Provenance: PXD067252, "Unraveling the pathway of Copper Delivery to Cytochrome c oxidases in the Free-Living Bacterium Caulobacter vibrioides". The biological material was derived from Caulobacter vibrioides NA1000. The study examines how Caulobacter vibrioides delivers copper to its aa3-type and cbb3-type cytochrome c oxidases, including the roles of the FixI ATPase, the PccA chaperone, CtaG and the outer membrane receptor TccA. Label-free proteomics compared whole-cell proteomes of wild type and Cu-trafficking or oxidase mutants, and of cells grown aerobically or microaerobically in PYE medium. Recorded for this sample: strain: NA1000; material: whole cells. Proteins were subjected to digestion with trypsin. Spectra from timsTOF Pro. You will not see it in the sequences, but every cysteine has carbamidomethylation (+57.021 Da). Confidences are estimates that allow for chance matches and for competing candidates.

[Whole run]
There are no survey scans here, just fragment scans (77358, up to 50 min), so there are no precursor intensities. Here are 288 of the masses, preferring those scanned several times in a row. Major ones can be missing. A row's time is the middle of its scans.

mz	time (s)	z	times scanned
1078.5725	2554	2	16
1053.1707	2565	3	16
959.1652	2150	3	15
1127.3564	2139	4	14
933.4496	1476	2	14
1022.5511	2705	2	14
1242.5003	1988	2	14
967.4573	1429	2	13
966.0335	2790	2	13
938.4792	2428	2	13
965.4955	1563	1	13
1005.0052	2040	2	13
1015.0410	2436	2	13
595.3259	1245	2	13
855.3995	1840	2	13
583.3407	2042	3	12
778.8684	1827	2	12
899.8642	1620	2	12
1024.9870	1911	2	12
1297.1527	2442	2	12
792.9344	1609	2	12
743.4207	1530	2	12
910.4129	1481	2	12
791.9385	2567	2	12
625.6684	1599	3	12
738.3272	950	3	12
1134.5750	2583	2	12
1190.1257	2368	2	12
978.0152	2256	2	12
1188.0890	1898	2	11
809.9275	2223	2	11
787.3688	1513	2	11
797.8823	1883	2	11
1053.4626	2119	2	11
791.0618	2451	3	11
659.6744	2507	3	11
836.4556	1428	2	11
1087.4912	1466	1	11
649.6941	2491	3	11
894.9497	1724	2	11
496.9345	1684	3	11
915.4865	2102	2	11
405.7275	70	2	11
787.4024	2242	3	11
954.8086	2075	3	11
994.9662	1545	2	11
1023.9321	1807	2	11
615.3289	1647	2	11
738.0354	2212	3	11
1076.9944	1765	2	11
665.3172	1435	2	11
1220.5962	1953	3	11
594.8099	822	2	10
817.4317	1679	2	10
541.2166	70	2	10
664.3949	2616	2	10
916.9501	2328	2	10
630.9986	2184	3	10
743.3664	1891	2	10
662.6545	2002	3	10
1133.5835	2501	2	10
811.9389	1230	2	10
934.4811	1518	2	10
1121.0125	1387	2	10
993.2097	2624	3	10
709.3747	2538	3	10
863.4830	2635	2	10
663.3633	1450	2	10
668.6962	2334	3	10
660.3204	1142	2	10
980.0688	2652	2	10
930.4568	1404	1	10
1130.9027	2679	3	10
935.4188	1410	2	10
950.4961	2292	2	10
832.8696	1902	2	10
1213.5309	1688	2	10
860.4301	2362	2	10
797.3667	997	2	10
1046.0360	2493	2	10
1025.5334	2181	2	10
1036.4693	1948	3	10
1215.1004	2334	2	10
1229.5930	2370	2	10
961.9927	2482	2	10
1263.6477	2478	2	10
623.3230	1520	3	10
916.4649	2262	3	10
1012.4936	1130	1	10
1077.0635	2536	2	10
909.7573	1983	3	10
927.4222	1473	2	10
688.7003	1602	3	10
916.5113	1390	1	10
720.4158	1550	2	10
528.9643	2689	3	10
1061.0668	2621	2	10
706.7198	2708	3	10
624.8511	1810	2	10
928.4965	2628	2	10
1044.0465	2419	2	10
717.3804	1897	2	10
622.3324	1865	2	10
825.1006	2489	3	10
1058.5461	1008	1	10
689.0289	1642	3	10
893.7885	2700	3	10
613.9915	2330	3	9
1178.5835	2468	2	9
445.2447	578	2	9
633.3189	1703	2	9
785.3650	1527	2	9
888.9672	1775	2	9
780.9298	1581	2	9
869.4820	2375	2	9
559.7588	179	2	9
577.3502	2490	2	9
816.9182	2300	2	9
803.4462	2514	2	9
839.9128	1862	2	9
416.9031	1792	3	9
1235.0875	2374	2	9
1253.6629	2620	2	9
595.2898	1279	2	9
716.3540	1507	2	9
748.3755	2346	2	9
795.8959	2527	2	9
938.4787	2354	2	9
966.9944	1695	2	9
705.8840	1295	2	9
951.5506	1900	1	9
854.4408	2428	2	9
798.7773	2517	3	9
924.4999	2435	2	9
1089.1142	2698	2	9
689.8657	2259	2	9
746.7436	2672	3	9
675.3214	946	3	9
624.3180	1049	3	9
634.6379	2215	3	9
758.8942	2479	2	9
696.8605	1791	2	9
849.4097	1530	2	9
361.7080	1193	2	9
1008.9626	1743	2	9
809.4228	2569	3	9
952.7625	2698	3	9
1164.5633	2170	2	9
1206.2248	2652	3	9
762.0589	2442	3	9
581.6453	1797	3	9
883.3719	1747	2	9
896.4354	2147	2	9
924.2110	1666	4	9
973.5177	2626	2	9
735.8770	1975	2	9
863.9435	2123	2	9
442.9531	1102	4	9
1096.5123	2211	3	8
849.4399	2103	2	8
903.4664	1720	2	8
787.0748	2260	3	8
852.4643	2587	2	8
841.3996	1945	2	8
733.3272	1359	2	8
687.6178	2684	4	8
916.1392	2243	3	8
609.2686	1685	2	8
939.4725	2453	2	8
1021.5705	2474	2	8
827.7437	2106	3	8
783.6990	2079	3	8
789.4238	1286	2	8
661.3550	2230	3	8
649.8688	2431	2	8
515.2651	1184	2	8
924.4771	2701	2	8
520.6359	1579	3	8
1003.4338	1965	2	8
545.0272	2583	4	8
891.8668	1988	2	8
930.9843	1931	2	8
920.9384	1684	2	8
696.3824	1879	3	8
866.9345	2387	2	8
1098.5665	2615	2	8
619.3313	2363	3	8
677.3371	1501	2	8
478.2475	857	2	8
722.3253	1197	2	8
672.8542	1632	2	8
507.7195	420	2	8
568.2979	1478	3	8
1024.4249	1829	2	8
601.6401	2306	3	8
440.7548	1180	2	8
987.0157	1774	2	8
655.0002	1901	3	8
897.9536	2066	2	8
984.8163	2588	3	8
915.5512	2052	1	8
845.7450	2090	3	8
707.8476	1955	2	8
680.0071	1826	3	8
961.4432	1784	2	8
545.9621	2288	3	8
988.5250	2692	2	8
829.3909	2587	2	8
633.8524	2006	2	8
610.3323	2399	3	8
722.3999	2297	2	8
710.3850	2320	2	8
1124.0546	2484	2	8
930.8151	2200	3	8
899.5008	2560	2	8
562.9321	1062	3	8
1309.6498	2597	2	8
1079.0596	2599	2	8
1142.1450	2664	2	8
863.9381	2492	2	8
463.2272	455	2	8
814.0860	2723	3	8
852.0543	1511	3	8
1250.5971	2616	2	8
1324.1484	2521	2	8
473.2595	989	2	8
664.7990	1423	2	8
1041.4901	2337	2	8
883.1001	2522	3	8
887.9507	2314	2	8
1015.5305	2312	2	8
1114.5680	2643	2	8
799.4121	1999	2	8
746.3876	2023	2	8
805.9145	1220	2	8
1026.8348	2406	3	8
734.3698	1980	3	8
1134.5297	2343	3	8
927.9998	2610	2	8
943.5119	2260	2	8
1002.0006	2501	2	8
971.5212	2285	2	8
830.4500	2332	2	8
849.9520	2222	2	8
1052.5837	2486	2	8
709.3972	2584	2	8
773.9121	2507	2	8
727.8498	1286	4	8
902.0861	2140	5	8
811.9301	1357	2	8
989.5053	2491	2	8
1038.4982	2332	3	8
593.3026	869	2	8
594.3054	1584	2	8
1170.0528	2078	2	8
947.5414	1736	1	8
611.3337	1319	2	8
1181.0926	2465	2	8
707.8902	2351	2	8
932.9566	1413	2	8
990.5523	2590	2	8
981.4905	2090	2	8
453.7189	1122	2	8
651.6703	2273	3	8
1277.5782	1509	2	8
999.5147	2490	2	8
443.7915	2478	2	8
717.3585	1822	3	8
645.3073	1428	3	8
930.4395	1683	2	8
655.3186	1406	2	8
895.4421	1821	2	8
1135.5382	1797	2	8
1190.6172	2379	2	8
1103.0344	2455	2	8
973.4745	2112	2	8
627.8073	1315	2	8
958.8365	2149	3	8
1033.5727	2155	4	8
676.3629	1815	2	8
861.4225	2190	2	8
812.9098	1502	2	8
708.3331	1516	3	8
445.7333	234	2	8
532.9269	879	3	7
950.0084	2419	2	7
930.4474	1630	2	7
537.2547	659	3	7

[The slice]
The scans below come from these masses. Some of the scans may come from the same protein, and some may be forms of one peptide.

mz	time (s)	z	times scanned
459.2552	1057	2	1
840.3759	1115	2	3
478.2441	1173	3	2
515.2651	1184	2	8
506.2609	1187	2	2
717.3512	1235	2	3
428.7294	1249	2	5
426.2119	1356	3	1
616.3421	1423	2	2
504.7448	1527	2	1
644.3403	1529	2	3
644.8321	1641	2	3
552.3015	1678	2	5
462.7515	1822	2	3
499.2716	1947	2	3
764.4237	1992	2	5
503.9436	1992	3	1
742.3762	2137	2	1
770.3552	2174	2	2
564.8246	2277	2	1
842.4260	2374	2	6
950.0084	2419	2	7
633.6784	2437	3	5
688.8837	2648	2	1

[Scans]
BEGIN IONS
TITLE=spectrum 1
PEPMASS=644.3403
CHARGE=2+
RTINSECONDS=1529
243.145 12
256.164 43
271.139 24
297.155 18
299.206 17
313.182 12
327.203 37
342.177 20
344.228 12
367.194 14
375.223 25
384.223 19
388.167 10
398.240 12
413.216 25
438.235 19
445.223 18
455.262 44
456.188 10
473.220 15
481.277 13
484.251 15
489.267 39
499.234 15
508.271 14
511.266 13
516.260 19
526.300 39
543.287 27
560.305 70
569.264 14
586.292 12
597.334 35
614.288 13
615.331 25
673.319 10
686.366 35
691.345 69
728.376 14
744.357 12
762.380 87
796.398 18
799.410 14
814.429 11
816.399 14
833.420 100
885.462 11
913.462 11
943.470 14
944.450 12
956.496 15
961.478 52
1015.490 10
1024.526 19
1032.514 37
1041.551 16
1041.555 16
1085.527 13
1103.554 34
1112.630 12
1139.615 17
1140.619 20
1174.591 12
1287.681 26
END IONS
Matches:
1. LAAAQAAMANKVE (confidence 99%)
Identified fragments: 375.223 is y3 +KVE | 489.267 is y4 +N | 560.305 is y5 +A | 691.345 is y6 +M | 762.380 is y7 +A | 833.420 is y8 +A | 961.478 is y9 +Q | 1032.514 is y10 +A | 1103.554 is y11 +A | 1174.591 is y12 +A | 256.164 is b3 +LAA | 327.203 is b4 +A | 455.262 is b5 +Q | 526.300 is b6 +A | 597.334 is b7 +A | 728.376 is b8 +M | 799.410 is b9 +A | 913.462 is b10 +N | 1041.551 is b11 +K | 1140.619 is b12 +V | 816.399 is y8-NH3 | 943.470 is y9-H2O | 944.450 is y9-NH3 | 1015.490 is y10-NH3 | 438.235 is b5-NH3 | 1024.526 is b11-NH3 | 299.206 is a4 | 885.462 is a10 | 1112.630 is a12 | 1287.681 is precursor | 243.145 is NK internal | 271.139 is AAQ internal | 342.177 is AAAQ internal | 388.167 is AMAN internal | 445.223 is MANK internal

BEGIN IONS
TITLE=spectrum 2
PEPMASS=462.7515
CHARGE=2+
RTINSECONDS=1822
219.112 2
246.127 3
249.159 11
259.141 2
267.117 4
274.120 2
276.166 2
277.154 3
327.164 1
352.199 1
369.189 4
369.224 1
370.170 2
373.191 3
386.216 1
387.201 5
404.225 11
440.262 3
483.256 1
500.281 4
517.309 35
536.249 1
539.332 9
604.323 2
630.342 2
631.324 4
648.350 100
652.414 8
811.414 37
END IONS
Matches:
1. LYMLQTR (confidence 99%)
Identified fragments: 276.166 is y2 +TR | 404.225 is y3 +Q | 517.309 is y4 +L | 648.350 is y5 +M | 811.414 is y6 +Y | 277.154 is b2 +LY | 386.216 is y3-H2O | 387.201 is y3-NH3 | 500.281 is y4-NH3 | 630.342 is y5-H2O | 259.141 is b2-H2O | 631.324 is b5-H2O | 249.159 is a2 | 373.191 is MLQ internal
Likely interfering peptide: CLIVAPPR, charge 2, m/z 463.27; its peaks: 274.120 is b2 | 369.224 is y3 | 440.262 is y4 | 539.332 is y5 | 652.414 is y6

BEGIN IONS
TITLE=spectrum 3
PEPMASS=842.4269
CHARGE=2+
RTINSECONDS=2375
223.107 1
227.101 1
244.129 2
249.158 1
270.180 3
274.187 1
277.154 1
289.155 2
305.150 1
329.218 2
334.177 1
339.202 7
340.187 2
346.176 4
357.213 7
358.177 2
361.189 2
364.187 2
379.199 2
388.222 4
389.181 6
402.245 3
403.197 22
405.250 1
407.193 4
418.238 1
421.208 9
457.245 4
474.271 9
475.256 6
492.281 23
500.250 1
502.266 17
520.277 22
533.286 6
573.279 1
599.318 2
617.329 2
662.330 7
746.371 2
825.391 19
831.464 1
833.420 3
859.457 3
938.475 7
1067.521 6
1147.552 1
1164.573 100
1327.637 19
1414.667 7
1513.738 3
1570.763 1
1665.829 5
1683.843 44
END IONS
Matches:
1. LGVSYPEIYEMQVR (confidence 99%)
Identified fragments: 274.187 is y2 +VR | 402.245 is y3 +Q | 533.286 is y4 +M | 662.330 is y5 +E | 825.391 is y6 +Y | 938.475 is y7 +I | 1067.521 is y8 +E | 1164.573 is y9 +P | 1327.637 is y10 +Y | 1414.667 is y11 +S | 1513.738 is y12 +V | 1570.763 is y13 +G | 270.180 is b3 +LGV | 357.213 is b4 +S | 520.277 is b5 +Y | 617.329 is b6 +P | 746.371 is b7 +E | 859.457 is b8 +I | 1147.552 is y9-NH3 | 339.202 is b4-H2O | 502.266 is b5-H2O | 599.318 is b6-H2O | 329.218 is a4 | 492.281 is a5 | 831.464 is a8 | 833.420 is precursor-H2O++ | 1683.843 is precursor | 227.101 is PE internal | 244.129 is GVS internal | 249.158 is IY-CO internal | 277.154 is IY internal | 340.187 is PEI internal | 407.193 is GVSY internal

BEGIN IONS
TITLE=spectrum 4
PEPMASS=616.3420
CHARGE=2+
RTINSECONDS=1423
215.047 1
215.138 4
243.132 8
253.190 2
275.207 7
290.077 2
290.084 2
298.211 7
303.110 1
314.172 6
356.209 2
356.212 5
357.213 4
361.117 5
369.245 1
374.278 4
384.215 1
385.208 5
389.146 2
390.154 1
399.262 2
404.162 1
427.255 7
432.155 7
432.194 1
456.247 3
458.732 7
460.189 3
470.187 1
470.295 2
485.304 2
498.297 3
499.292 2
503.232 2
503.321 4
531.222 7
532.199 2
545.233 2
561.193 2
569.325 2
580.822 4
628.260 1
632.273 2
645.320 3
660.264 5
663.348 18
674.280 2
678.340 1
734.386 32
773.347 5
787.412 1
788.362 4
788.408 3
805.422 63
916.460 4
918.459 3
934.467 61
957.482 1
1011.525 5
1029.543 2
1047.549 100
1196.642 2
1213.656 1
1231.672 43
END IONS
Matches:
1. AILEAACEVKK (confidence 99%)
Identified fragments: 275.207 is y2 +KK | 374.278 is y3 +V | 503.321 is y4 +E | 663.348 is y5 +C | 734.386 is y6 +A | 805.422 is y7 +A | 934.467 is y8 +E | 1047.549 is y9 +L | 580.822 is y10++ +I | 298.211 is b3 +AIL | 427.255 is b4 +E | 498.297 is b5 +A | 569.325 is b6 +A | 957.482 is b9 +CEV | 485.304 is y4-H2O | 787.412 is y7-H2O | 788.408 is y7-NH3 | 916.460 is y8-H2O | 458.732 is y8-H2O++ | 1029.543 is y9-H2O | 399.262 is a4 | 470.295 is a5 | 1231.672 is precursor | 215.138 is LE-CO internal | 243.132 is LE internal | 303.110 is AAC internal | 314.172 is LEA internal | 357.213 is EVK internal | 361.117 is ACE internal | 385.208 is LEAA internal | 389.146 is CEV internal | 432.155 is EAAC internal | 460.189 is ACEV internal

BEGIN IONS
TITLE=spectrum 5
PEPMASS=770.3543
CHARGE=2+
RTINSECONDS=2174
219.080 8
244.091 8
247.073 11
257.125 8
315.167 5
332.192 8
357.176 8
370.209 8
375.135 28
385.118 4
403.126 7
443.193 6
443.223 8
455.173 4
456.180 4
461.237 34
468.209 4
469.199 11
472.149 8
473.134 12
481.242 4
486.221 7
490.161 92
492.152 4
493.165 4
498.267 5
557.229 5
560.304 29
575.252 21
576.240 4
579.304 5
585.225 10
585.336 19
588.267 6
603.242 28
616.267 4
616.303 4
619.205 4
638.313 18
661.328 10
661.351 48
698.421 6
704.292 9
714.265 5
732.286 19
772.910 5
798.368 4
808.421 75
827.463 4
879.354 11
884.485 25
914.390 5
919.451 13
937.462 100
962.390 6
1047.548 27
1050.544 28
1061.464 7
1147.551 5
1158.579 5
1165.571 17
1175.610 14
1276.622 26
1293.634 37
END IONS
Matches:
1. DMQDIEFTVEQGK (confidence 99%)
Identified fragments: 332.192 is y3 +QGK | 461.237 is y4 +E | 560.304 is y5 +V | 661.351 is y6 +T | 808.421 is y7 +F | 937.462 is y8 +E | 1050.544 is y9 +I | 1165.571 is y10 +D | 1293.634 is y11 +Q | 247.073 is b2 +DM | 375.135 is b3 +Q | 490.161 is b4 +D | 603.242 is b5 +I | 732.286 is b6 +E | 879.354 is b7 +F | 315.167 is y3-NH3 | 443.223 is y4-H2O | 919.451 is y8-H2O | 1147.551 is y10-H2O | 638.313 is y11-H2O++ | 472.149 is b4-H2O | 473.134 is b4-NH3 | 962.390 is b8-H2O | 1061.464 is b9-H2O | 219.080 is a2 | 575.252 is a5 | 704.292 is a6 | 244.091 is QD internal | 357.176 is QDI internal | 486.221 is QDIE internal

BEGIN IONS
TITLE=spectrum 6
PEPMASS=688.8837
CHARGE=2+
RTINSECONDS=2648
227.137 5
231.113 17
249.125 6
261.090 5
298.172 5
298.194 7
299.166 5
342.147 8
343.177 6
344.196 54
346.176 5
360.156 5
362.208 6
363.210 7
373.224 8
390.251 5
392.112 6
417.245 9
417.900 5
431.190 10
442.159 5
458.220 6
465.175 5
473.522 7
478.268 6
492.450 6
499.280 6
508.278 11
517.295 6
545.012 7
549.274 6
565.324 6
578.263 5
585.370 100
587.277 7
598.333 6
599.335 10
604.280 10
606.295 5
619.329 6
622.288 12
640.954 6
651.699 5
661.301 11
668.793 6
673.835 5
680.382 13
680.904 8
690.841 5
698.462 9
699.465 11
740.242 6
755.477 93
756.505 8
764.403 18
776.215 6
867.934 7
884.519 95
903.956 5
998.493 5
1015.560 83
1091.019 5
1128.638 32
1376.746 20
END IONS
Matches:
1. FTIMEGLPVTIR (confidence 99%)
Identified fragments: 585.370 is y5 | 698.462 is y6 +L | 755.477 is y7 +G | 884.519 is y8 +E | 1015.560 is y9 +M | 508.278 is y9++ | 1128.638 is y10 +I | 249.125 is b2 +FT | 362.208 is b3 +I | 622.288 is b5 +ME | 499.280 is y9-H2O++ | 231.113 is b2-H2O | 344.196 is b3-H2O | 604.280 is b5-H2O | 661.301 is b6-H2O | 680.382 is precursor-NH3++ | 261.090 is ME internal

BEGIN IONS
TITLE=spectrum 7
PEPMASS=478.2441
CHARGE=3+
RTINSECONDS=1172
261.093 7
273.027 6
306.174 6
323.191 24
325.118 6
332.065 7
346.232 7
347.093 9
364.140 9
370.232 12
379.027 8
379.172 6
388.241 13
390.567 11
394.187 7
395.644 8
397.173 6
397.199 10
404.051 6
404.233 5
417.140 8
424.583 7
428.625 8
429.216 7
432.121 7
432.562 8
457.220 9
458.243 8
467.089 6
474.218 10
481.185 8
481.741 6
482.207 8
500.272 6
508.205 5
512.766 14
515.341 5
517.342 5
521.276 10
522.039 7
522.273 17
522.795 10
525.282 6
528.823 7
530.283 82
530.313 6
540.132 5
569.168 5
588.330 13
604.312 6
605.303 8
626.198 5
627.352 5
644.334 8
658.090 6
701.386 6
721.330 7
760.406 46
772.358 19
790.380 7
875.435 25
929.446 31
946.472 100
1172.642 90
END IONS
Matches:
1. EMILADDEKGRR (confidence 99%)
Identified fragments: 388.241 is y3 +GRR | 323.191 is y5++ +EK | 760.406 is y6 +D | 875.435 is y7 +D | 946.472 is y8 +A | 530.283 is y9++ +L | 1172.642 is y10 +I | 261.093 is b2 +EM | 370.232 is y3-H2O | 429.216 is y7-H2O++ | 929.446 is y8-NH3 | 521.276 is y9-H2O++

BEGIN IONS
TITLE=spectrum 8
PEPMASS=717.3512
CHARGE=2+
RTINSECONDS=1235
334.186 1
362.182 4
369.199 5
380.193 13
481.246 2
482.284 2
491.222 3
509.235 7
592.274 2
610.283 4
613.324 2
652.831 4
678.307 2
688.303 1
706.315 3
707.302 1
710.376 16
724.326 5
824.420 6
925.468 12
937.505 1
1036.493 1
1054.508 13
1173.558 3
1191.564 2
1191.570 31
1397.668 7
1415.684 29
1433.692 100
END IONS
Matches:
1. ELHETNPMLGHR (confidence 99%)
Identified fragments: 369.199 is y3 +GHR | 482.284 is y4 +L | 613.324 is y5 +M | 710.376 is y6 +P | 824.420 is y7 +N | 925.468 is y8 +T | 1054.508 is y9 +E | 1191.570 is y10 +H | 652.831 is y11++ +L | 380.193 is b3 +ELH | 509.235 is b4 +E | 610.283 is b5 +T | 724.326 is b6 +N | 1036.493 is y9-H2O | 1173.558 is y10-H2O | 362.182 is b3-H2O | 491.222 is b4-H2O | 592.274 is b5-H2O | 706.315 is b6-H2O | 707.302 is b6-NH3 | 1433.692 is precursor

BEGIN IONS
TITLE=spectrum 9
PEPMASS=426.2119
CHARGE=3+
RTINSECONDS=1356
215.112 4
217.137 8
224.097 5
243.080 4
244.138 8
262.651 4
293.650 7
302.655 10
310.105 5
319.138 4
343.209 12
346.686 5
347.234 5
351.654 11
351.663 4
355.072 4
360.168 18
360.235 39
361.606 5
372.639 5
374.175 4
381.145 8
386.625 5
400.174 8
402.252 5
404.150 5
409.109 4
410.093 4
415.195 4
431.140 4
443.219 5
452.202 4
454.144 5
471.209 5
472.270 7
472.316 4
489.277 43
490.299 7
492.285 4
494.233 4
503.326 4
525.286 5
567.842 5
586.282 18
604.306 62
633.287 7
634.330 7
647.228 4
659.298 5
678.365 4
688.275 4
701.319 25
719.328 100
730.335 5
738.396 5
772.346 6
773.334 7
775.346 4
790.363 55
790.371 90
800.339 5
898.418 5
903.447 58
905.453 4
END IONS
Against scan 7, the neutral mass is about 156.10 Da lighter. Shifted by that mass: scan 7's y6 to 604.306 (y5 here), y7 to 719.328 (y6 here), y8 to 790.371 (y7 here).
Matches:
1. EMILADDEKGR (confidence 99%)
Identified fragments: 360.235 is y3 +KGR | 489.277 is y4 +E | 604.306 is y5 +D | 302.655 is y5++ | 719.328 is y6 +D | 360.168 is y6++ | 790.371 is y7 +A | 903.447 is y8 +L | 374.175 is b3 +EMI | 215.112 is y2-NH3 | 343.209 is y3-NH3 | 293.650 is y5-H2O++ | 701.319 is y6-H2O | 351.654 is y6-NH3++ | 772.346 is y7-H2O | 773.334 is y7-NH3 | 443.219 is y8-H2O++ | 243.080 is b2-H2O | 431.140 is ADDE internal

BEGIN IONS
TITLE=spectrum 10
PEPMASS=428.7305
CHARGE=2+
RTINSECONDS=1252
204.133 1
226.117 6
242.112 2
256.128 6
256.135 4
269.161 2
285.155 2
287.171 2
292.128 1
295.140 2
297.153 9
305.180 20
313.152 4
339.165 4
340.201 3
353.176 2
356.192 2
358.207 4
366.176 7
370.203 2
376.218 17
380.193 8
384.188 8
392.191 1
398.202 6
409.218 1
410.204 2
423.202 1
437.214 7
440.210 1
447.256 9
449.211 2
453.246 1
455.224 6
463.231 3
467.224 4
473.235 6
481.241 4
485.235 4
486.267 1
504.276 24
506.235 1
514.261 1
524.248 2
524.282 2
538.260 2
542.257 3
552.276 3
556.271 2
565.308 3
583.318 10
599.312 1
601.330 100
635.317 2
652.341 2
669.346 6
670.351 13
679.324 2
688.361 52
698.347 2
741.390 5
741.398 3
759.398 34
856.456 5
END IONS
Matches:
1. PASPGAATGK (confidence 99%)
Identified fragments: 204.133 is y2 +GK | 305.180 is y3 +T | 376.218 is y4 +A | 447.256 is y5 +A | 504.276 is y6 +G | 601.330 is y7 +P | 688.361 is y8 +S | 759.398 is y9 +A | 256.128 is b3 +PAS | 353.176 is b4 +P | 410.204 is b5 +G | 481.241 is b6 +A | 552.276 is b7 +A | 287.171 is y3-H2O | 358.207 is y4-H2O | 486.267 is y6-H2O | 583.318 is y7-H2O | 670.351 is y8-H2O | 741.390 is y9-H2O | 392.191 is b5-H2O | 463.231 is b6-H2O | 635.317 is b8-H2O | 453.246 is a6 | 524.282 is a7 | 856.456 is precursor | 226.117 is PGA internal | 242.112 is SPG internal | 297.153 is PGAA internal | 313.152 is ASPG internal | 398.202 is PGAAT internal | 455.224 is PGAATG internal

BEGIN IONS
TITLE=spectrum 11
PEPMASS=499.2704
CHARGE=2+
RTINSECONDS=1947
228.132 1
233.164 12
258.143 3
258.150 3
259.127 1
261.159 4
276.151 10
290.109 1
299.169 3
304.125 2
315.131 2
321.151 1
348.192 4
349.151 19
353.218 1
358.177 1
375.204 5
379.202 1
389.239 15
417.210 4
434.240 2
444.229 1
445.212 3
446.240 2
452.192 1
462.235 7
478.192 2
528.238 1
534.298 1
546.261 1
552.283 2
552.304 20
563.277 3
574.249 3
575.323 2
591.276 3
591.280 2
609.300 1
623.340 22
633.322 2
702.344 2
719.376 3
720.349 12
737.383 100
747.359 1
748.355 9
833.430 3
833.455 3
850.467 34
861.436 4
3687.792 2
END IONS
Matches:
1. FLNAYIEK (confidence 99%)
Identified fragments: 389.239 is y3 +IEK | 552.304 is y4 +Y | 623.340 is y5 +A | 737.383 is y6 +N | 850.467 is y7 +L | 261.159 is b2 +FL | 375.204 is b3 +N | 446.240 is b4 +A | 609.300 is b5 +Y | 258.143 is y2-H2O | 259.127 is y2-NH3 | 534.298 is y4-H2O | 719.376 is y6-H2O | 720.349 is y6-NH3 | 358.177 is b3-NH3 | 233.164 is a2 | 228.132 is LN internal | 299.169 is LNA internal | 348.192 is AYI internal | 349.151 is NAY internal | 462.235 is LNAY internal

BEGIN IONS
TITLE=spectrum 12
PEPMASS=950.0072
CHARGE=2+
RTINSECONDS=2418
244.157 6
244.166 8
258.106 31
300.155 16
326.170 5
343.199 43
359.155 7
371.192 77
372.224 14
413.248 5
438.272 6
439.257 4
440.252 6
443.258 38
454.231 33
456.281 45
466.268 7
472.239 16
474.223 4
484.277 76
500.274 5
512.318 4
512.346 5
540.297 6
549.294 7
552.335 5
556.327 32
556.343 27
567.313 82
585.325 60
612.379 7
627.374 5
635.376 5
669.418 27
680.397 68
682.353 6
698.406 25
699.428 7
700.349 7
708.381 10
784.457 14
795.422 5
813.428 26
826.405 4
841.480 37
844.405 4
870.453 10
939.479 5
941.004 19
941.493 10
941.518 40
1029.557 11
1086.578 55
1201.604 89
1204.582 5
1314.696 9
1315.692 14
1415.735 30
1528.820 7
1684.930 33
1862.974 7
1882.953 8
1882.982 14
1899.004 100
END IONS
Matches:
1. AGEIITIDGSTGDILAGAPK (confidence 99%)
Identified fragments: 244.166 is y2 +PK | 372.224 is y4 +GA | 443.258 is y5 +A | 556.343 is y6 +L | 669.418 is y7 +I | 784.457 is y8 +D | 841.480 is y9 +G | 1029.557 is y11 +ST | 1086.578 is y12 +G | 1201.604 is y13 +D | 1314.696 is y14 +I | 1415.735 is y15 +T | 708.381 is y15++ | 1528.820 is y16 +I | 258.106 is b3 +AGE | 371.192 is b4 +I | 484.277 is b5 +I | 585.325 is b6 +T | 698.406 is b7 +I | 813.428 is b8 +D | 870.453 is b9 +G | 466.268 is b5-H2O | 567.313 is b6-H2O | 680.397 is b7-H2O | 795.422 is b8-H2O | 939.479 is b10-H2O | 343.199 is a4 | 456.281 is a5 | 941.004 is precursor-H2O++ | 941.493 is precursor-NH3++ | 1899.004 is precursor | 300.155 is GEI internal | 1315.692 is y14 isotope

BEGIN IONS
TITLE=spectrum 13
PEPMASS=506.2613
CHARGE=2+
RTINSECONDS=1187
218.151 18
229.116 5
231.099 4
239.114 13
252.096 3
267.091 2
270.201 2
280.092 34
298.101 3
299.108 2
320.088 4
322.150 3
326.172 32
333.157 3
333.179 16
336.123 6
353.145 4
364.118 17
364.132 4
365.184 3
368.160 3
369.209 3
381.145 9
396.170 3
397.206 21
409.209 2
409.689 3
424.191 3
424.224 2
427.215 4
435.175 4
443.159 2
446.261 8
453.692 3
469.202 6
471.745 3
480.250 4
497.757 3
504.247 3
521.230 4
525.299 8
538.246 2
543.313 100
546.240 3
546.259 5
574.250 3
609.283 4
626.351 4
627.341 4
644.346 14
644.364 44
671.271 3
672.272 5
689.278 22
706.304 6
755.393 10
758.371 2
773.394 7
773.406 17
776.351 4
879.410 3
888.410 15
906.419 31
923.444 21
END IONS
Matches: not identified

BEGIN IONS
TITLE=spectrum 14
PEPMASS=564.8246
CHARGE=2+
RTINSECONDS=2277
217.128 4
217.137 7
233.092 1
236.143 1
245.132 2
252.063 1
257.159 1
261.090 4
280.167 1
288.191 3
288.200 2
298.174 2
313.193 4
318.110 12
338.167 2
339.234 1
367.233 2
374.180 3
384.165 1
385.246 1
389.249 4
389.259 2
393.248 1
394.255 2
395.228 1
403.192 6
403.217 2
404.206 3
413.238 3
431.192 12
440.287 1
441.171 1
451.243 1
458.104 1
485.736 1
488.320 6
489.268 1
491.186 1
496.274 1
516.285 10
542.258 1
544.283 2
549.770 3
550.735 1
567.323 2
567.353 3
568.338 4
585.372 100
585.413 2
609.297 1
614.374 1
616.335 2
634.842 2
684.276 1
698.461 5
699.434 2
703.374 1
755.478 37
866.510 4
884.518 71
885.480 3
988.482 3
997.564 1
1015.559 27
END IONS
Relative to scan 6, this peptide measures about 248.12 Da lighter. Recurring here: scan 6's y5, y6, y7, y8 and y9. Shifted by that mass: scan 6's b5 to 374.180 (b3 here).
Matches:
1. IMEGLPVTIR (confidence 99%)
Identified fragments: 288.200 is y2 +IR | 389.249 is y3 +T | 488.320 is y4 +V | 585.372 is y5 +P | 698.461 is y6 +L | 755.478 is y7 +G | 884.518 is y8 +E | 1015.559 is y9 +M | 245.132 is b2 +IM | 374.180 is b3 +E | 431.192 is b4 +G | 544.283 is b5 +L | 567.353 is y5-H2O | 568.338 is y5-NH3 | 866.510 is y8-H2O | 997.564 is y9-H2O | 217.137 is a2 | 516.285 is a5 | 261.090 is ME internal | 280.167 is PVT-H2O internal | 298.174 is PVT internal | 318.110 is MEG internal | 367.233 is GLPV internal

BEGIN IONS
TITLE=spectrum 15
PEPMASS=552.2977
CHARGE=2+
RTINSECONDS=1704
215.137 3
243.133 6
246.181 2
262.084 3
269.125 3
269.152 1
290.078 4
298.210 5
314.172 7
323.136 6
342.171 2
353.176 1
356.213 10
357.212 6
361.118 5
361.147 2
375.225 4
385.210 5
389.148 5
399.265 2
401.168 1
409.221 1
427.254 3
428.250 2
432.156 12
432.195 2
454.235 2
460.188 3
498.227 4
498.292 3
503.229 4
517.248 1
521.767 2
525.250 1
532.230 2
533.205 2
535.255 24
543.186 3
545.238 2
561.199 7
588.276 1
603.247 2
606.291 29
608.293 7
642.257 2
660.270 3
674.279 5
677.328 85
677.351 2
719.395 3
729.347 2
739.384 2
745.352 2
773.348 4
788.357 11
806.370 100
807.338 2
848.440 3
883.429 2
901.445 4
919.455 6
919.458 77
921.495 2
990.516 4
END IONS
Against scan 4, the neutral mass is about 128.09 Da lighter. Shared peaks include scan 4's b3, b4 and b5. Moved by the same mass: that scan's y4 to 375.225 (y3 here), y5 to 535.255 (y4 here), y6 to 606.291 (y5 here), y7 to 677.328 (y6 here), y8 to 806.370 (y7 here).
Matches:
1. AILEAACEVK (confidence 90%)
Identified fragments: 246.181 is y2 +VK | 375.225 is y3 +E | 535.255 is y4 +C | 606.291 is y5 +A | 677.328 is y6 +A | 806.370 is y7 +E | 919.455 is y8 +L | 298.210 is b3 +AIL | 427.254 is b4 +E | 498.292 is b5 +A | 357.212 is y3-H2O | 517.248 is y4-H2O | 588.276 is y5-H2O | 788.357 is y7-H2O | 901.445 is y8-H2O | 215.137 is LE-CO internal | 243.133 is LE internal | 262.084 is CE-CO internal | 290.078 is CE internal | 314.172 is LEA internal | 361.118 is ACE internal | 385.210 is LEAA internal | 389.148 is CEV internal | 432.156 is EAAC internal | 460.188 is ACEV internal

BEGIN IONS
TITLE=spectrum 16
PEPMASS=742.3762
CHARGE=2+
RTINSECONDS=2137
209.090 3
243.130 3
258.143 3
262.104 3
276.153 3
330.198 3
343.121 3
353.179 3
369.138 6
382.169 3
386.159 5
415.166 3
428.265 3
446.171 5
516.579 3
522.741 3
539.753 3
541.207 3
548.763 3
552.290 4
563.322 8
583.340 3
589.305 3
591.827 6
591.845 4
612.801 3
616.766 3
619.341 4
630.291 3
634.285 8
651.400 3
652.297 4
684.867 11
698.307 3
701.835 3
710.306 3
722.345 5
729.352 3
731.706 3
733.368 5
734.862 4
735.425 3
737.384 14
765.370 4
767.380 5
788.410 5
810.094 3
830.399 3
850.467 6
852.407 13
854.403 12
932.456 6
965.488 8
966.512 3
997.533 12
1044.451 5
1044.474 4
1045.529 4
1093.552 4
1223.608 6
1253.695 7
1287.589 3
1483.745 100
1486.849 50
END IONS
Compared with scan 11, this peptide measures about 486.21 Da heavier. Recurring here: scan 11's y6 and y7. Shifted by that mass: that scan's b4 to 932.456 (b9 here).
Matches:
1. DDAGKFLNAYIEK (confidence 99%)
Identified fragments: 276.153 is y2 +EK | 737.384 is y6 | 850.467 is y7 +L | 997.533 is y8 +F | 563.322 is y9++ +K | 591.827 is y10++ +G | 1253.695 is y11 +A | 684.867 is y12++ +D | 634.285 is b6 | 932.456 is b9 +LNA | 258.143 is y2-H2O | 729.352 is b7-H2O | 539.753 is b10-NH3++ | 733.368 is precursor-H2O++ | 1483.745 is precursor

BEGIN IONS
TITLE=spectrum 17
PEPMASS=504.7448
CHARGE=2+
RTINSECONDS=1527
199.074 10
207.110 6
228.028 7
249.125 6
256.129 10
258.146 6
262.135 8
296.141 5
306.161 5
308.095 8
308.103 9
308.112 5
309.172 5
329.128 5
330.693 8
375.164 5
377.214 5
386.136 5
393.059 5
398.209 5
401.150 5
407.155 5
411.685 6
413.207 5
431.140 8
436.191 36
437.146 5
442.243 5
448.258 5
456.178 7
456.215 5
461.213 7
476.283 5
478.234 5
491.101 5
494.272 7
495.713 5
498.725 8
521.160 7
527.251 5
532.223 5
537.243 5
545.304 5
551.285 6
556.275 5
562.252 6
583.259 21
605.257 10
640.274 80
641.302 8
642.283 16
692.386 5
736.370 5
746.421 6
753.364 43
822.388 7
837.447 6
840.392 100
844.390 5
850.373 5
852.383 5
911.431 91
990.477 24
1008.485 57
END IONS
Matches:
1. PASIGFCEK (confidence 99%)
Identified fragments: 436.191 is y3 +CEK | 583.259 is y4 +F | 640.274 is y5 +G | 753.364 is y6 +I | 840.392 is y7 +S | 911.431 is y8 +A | 456.215 is y8++ | 256.129 is b3 +PAS | 258.146 is y2-H2O | 822.388 is y7-H2O | 1008.485 is precursor

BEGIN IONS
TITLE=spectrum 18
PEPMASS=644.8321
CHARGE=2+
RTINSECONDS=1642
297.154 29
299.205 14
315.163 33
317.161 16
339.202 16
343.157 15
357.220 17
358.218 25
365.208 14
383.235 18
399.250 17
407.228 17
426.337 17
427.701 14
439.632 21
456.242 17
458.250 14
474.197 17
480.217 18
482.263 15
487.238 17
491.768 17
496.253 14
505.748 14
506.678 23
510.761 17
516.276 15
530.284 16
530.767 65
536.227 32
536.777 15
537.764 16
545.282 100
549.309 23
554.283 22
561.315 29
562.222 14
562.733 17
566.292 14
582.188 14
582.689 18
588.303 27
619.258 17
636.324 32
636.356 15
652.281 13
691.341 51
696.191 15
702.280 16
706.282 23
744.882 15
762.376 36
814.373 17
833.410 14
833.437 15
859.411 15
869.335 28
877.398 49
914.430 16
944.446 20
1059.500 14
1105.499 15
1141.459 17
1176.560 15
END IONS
Compared with scan 1, the neutral mass is about 0.98 Da heavier. The peaks in common include scan 1's y6, y7 and y8. Shifted by that mass: that scan's b5 to 456.242, b10 to 914.430.
Matches:
1. LAAAQ(deam)AAMANKVE (confidence 60%)
Identified fragments: 691.341 is y6 | 762.376 is y7 +A | 833.410 is y8 +A | 456.242 is b5 | 914.430 is b10 | 944.446 is y9-H2O | 636.324 is precursor-NH3++

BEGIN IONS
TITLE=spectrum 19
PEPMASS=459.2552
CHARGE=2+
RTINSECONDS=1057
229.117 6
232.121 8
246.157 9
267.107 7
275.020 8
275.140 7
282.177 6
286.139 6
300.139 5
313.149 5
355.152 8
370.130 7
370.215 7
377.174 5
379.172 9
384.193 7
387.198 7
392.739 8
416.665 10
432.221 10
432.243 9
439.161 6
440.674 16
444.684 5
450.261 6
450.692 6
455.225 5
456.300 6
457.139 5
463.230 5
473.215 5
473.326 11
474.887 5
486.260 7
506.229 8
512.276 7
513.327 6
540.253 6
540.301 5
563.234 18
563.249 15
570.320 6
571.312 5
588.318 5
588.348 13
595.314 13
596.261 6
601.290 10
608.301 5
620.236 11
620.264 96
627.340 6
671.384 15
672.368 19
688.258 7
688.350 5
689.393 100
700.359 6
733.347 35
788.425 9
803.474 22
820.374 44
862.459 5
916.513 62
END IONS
Matches:
1. DLTDRVAK (confidence 99%)
Identified fragments: 473.326 is y4 | 588.348 is y5 +D | 689.393 is y6 +T | 229.117 is b2 +DL | 601.290 is b5 +TDR | 700.359 is b6 +V | 456.300 is y4-NH3 | 571.312 is y5-NH3 | 671.384 is y6-H2O | 672.368 is y6-NH3 | 392.739 is y7-H2O++

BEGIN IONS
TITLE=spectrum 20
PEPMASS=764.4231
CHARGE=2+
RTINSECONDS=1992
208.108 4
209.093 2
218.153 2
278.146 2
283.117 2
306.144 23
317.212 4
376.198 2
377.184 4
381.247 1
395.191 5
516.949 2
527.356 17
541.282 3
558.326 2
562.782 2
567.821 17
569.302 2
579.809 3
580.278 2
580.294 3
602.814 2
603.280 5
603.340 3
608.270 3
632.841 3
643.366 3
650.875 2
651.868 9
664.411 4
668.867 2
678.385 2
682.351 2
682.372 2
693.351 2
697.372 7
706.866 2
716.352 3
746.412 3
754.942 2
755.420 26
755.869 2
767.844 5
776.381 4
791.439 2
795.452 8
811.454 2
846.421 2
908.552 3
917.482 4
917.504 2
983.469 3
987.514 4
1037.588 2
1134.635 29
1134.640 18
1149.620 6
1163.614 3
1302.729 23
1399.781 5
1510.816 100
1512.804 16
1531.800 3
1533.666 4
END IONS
Matches:
1. QPPAPEIMHPLVAK (confidence 99%)
Identified fragments: 218.153 is y2 +AK | 527.356 is y5 +PLV | 664.411 is y6 +H | 795.452 is y7 +M | 1037.588 is y9 +EI | 1134.635 is y10 +P | 567.821 is y10++ | 603.340 is y11++ +A | 1302.729 is y12 +P | 651.868 is y12++ | 1399.781 is y13 +P | 208.108 is b2-H2O | 209.093 is b2-NH3 | 306.144 is b3-NH3 | 376.198 is b4-H2O | 377.184 is b4-NH3 | 603.280 is b6-NH3 | 846.421 is b8-H2O | 682.372 is b13-H2O++ | 755.420 is precursor-H2O++ | 395.191 is PAPE internal

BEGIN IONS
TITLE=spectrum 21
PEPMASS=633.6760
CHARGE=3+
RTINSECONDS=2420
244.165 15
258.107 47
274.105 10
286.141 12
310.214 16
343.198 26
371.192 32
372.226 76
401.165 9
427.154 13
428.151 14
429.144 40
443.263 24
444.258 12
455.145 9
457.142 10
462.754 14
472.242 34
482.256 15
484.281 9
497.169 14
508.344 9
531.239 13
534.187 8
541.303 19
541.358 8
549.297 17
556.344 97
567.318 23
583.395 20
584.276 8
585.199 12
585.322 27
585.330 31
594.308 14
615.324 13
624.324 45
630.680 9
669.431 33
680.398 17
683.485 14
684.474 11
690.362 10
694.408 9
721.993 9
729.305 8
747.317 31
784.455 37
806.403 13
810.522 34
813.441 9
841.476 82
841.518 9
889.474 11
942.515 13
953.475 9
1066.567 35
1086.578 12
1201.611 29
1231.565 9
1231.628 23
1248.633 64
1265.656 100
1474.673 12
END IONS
The same neutral mass as scan 12, in a different charge state and at about the same time. Recurring here: that scan's y4, y5, y6, y7, y8, y9, y12 and y13.
Matches:
1. AGEIITIDGSTGDILAGAPK (confidence 99%)
Identified fragments: 244.165 is y2 +PK | 372.226 is y4 +GA | 443.263 is y5 +A | 556.344 is y6 +L | 669.431 is y7 +I | 784.455 is y8 +D | 841.476 is y9 +G | 942.515 is y10 +T | 1086.578 is y12 +GS | 1201.611 is y13 +D | 258.107 is b3 +AGE | 371.192 is b4 +I | 484.281 is b5 +I | 585.322 is b6 +T | 813.441 is b8 +ID | 462.754 is y10-H2O++ | 567.318 is b6-H2O | 680.398 is b7-H2O | 343.198 is a4 | 274.105 is TGD internal | 286.141 is IDG internal

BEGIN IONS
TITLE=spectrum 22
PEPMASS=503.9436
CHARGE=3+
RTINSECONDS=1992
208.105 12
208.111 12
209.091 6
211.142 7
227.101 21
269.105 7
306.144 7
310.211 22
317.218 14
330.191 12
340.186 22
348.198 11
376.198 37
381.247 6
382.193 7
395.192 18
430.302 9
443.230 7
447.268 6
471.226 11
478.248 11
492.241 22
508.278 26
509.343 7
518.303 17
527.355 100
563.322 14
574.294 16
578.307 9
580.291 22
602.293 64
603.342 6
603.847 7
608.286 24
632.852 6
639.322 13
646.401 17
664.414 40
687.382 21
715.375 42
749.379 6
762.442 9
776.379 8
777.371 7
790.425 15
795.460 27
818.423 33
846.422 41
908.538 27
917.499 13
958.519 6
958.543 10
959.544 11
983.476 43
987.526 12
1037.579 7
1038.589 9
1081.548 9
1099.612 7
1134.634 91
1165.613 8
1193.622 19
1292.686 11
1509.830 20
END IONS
Matches: no confident match

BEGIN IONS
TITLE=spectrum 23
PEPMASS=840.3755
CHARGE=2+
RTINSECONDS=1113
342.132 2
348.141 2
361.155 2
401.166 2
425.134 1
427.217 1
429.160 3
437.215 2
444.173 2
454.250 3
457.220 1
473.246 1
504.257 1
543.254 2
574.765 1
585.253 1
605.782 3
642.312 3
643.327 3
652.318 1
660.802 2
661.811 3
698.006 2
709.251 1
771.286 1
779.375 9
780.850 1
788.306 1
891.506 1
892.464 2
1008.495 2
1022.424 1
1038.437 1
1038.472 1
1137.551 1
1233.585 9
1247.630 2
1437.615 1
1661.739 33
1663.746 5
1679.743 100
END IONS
Matches:
1. EETSPEDIHGMHAAR (confidence 90%)
Identified fragments: 454.250 is y4 | 642.312 is y6 +GM | 779.375 is y7 +H | 892.464 is y8 +I | 1233.585 is y11 +PED | 660.802 is y12++ +S | 788.306 is b7 | 1038.437 is b9 +IH | 342.132 is b3-H2O | 429.160 is b4-H2O | 1679.743 is precursor

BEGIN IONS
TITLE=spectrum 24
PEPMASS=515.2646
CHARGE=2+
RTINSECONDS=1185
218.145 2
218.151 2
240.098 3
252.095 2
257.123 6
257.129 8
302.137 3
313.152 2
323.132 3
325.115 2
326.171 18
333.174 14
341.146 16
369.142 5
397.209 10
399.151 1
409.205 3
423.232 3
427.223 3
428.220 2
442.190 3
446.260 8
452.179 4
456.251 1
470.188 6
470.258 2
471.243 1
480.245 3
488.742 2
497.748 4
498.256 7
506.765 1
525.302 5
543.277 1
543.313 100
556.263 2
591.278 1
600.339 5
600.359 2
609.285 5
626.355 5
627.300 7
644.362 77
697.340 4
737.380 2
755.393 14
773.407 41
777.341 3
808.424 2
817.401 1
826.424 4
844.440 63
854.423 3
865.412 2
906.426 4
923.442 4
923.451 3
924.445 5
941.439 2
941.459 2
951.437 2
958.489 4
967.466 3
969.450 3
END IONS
Matches:
1. ANAETPLDAK (confidence 99%)
Identified fragments: 218.151 is y2 +AK | 333.174 is y3 +D | 446.260 is y4 +L | 543.313 is y5 +P | 644.362 is y6 +T | 773.407 is y7 +E | 844.440 is y8 +A | 958.489 is y9 +N | 257.123 is b3 +ANA | 697.340 is b7 | 525.302 is y5-H2O | 626.355 is y6-H2O | 755.393 is y7-H2O | 826.424 is y8-H2O | 941.459 is y9-NH3 | 240.098 is b3-NH3 | 369.142 is b4-NH3 | 470.188 is b5-NH3 | 865.412 is b9-H2O | 302.137 is AET internal | 326.171 is PLD internal | 397.209 is PLDA internal

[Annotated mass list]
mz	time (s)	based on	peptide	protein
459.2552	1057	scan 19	DLTDRVAK	Pyruvate, phosphate dikinase (A0A0H3C7L8)
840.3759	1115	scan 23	EETSPEDIHGMHAAR	Pyruvate, phosphate dikinase (A0A0H3C7L8)
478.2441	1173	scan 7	EMILADDEKGRR	Pyruvate, phosphate dikinase (A0A0H3C7L8)
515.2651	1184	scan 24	ANAETPLDAK	Pyruvate, phosphate dikinase (A0A0H3C7L8)
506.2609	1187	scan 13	unlabelled	-
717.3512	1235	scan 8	ELHETNPMLGHR	Pyruvate, phosphate dikinase (A0A0H3C7L8)
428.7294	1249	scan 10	PASPGAATGK	Pyruvate, phosphate dikinase (A0A0H3C7L8)
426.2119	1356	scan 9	EMILADDEKGR	Pyruvate, phosphate dikinase (A0A0H3C7L8)
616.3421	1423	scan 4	AILEAACEVKK	Pyruvate, phosphate dikinase (A0A0H3C7L8)
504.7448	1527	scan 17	PASIGFCEK	Pyruvate, phosphate dikinase (A0A0H3C7L8)
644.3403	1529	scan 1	LAAAQAAMANKVE	Pyruvate, phosphate dikinase (A0A0H3C7L8)
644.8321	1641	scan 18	LAAAQ(deam)AAMANKVE (uncertain)	Pyruvate, phosphate dikinase (A0A0H3C7L8), if the peptide is right
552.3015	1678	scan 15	AILEAACEVK	Pyruvate, phosphate dikinase (A0A0H3C7L8)
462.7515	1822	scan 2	LYMLQTR	Pyruvate, phosphate dikinase (A0A0H3C7L8)
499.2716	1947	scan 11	FLNAYIEK	Pyruvate, phosphate dikinase (A0A0H3C7L8)
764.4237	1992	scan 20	QPPAPEIMHPLVAK	Pyruvate, phosphate dikinase (A0A0H3C7L8)
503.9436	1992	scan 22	unlabelled	-
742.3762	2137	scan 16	DDAGKFLNAYIEK	Pyruvate, phosphate dikinase (A0A0H3C7L8)
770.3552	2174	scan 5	DMQDIEFTVEQGK	Pyruvate, phosphate dikinase (A0A0H3C7L8)
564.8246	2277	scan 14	IMEGLPVTIR	Pyruvate, phosphate dikinase (A0A0H3C7L8)
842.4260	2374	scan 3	LGVSYPEIYEMQVR	Pyruvate, phosphate dikinase (A0A0H3C7L8)
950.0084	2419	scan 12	AGEIITIDGSTGDILAGAPK	Pyruvate, phosphate dikinase (A0A0H3C7L8)
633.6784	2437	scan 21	AGEIITIDGSTGDILAGAPK	Pyruvate, phosphate dikinase (A0A0H3C7L8)
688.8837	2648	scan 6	FTIMEGLPVTIR	Pyruvate, phosphate dikinase (A0A0H3C7L8)

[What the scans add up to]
- Scans 1, 2, 3, 4, 5, 6, 7, 8, 9, 10, 11, 12, 14, 15, 16, 17, 19, 20, 21, 23 and 24: 20 peptides of Pyruvate, phosphate dikinase (CCNA_01538, A0A0H3C7L8). These scans cover residues 340-359, 417-426, 449-463, 512-531, 558-567, 597-608, 626-637, 674-685, 689-713, 717-730, 739-746, 800-812, 858-866 and 884-896 of its 896 residues. Scan 18 may belong here too.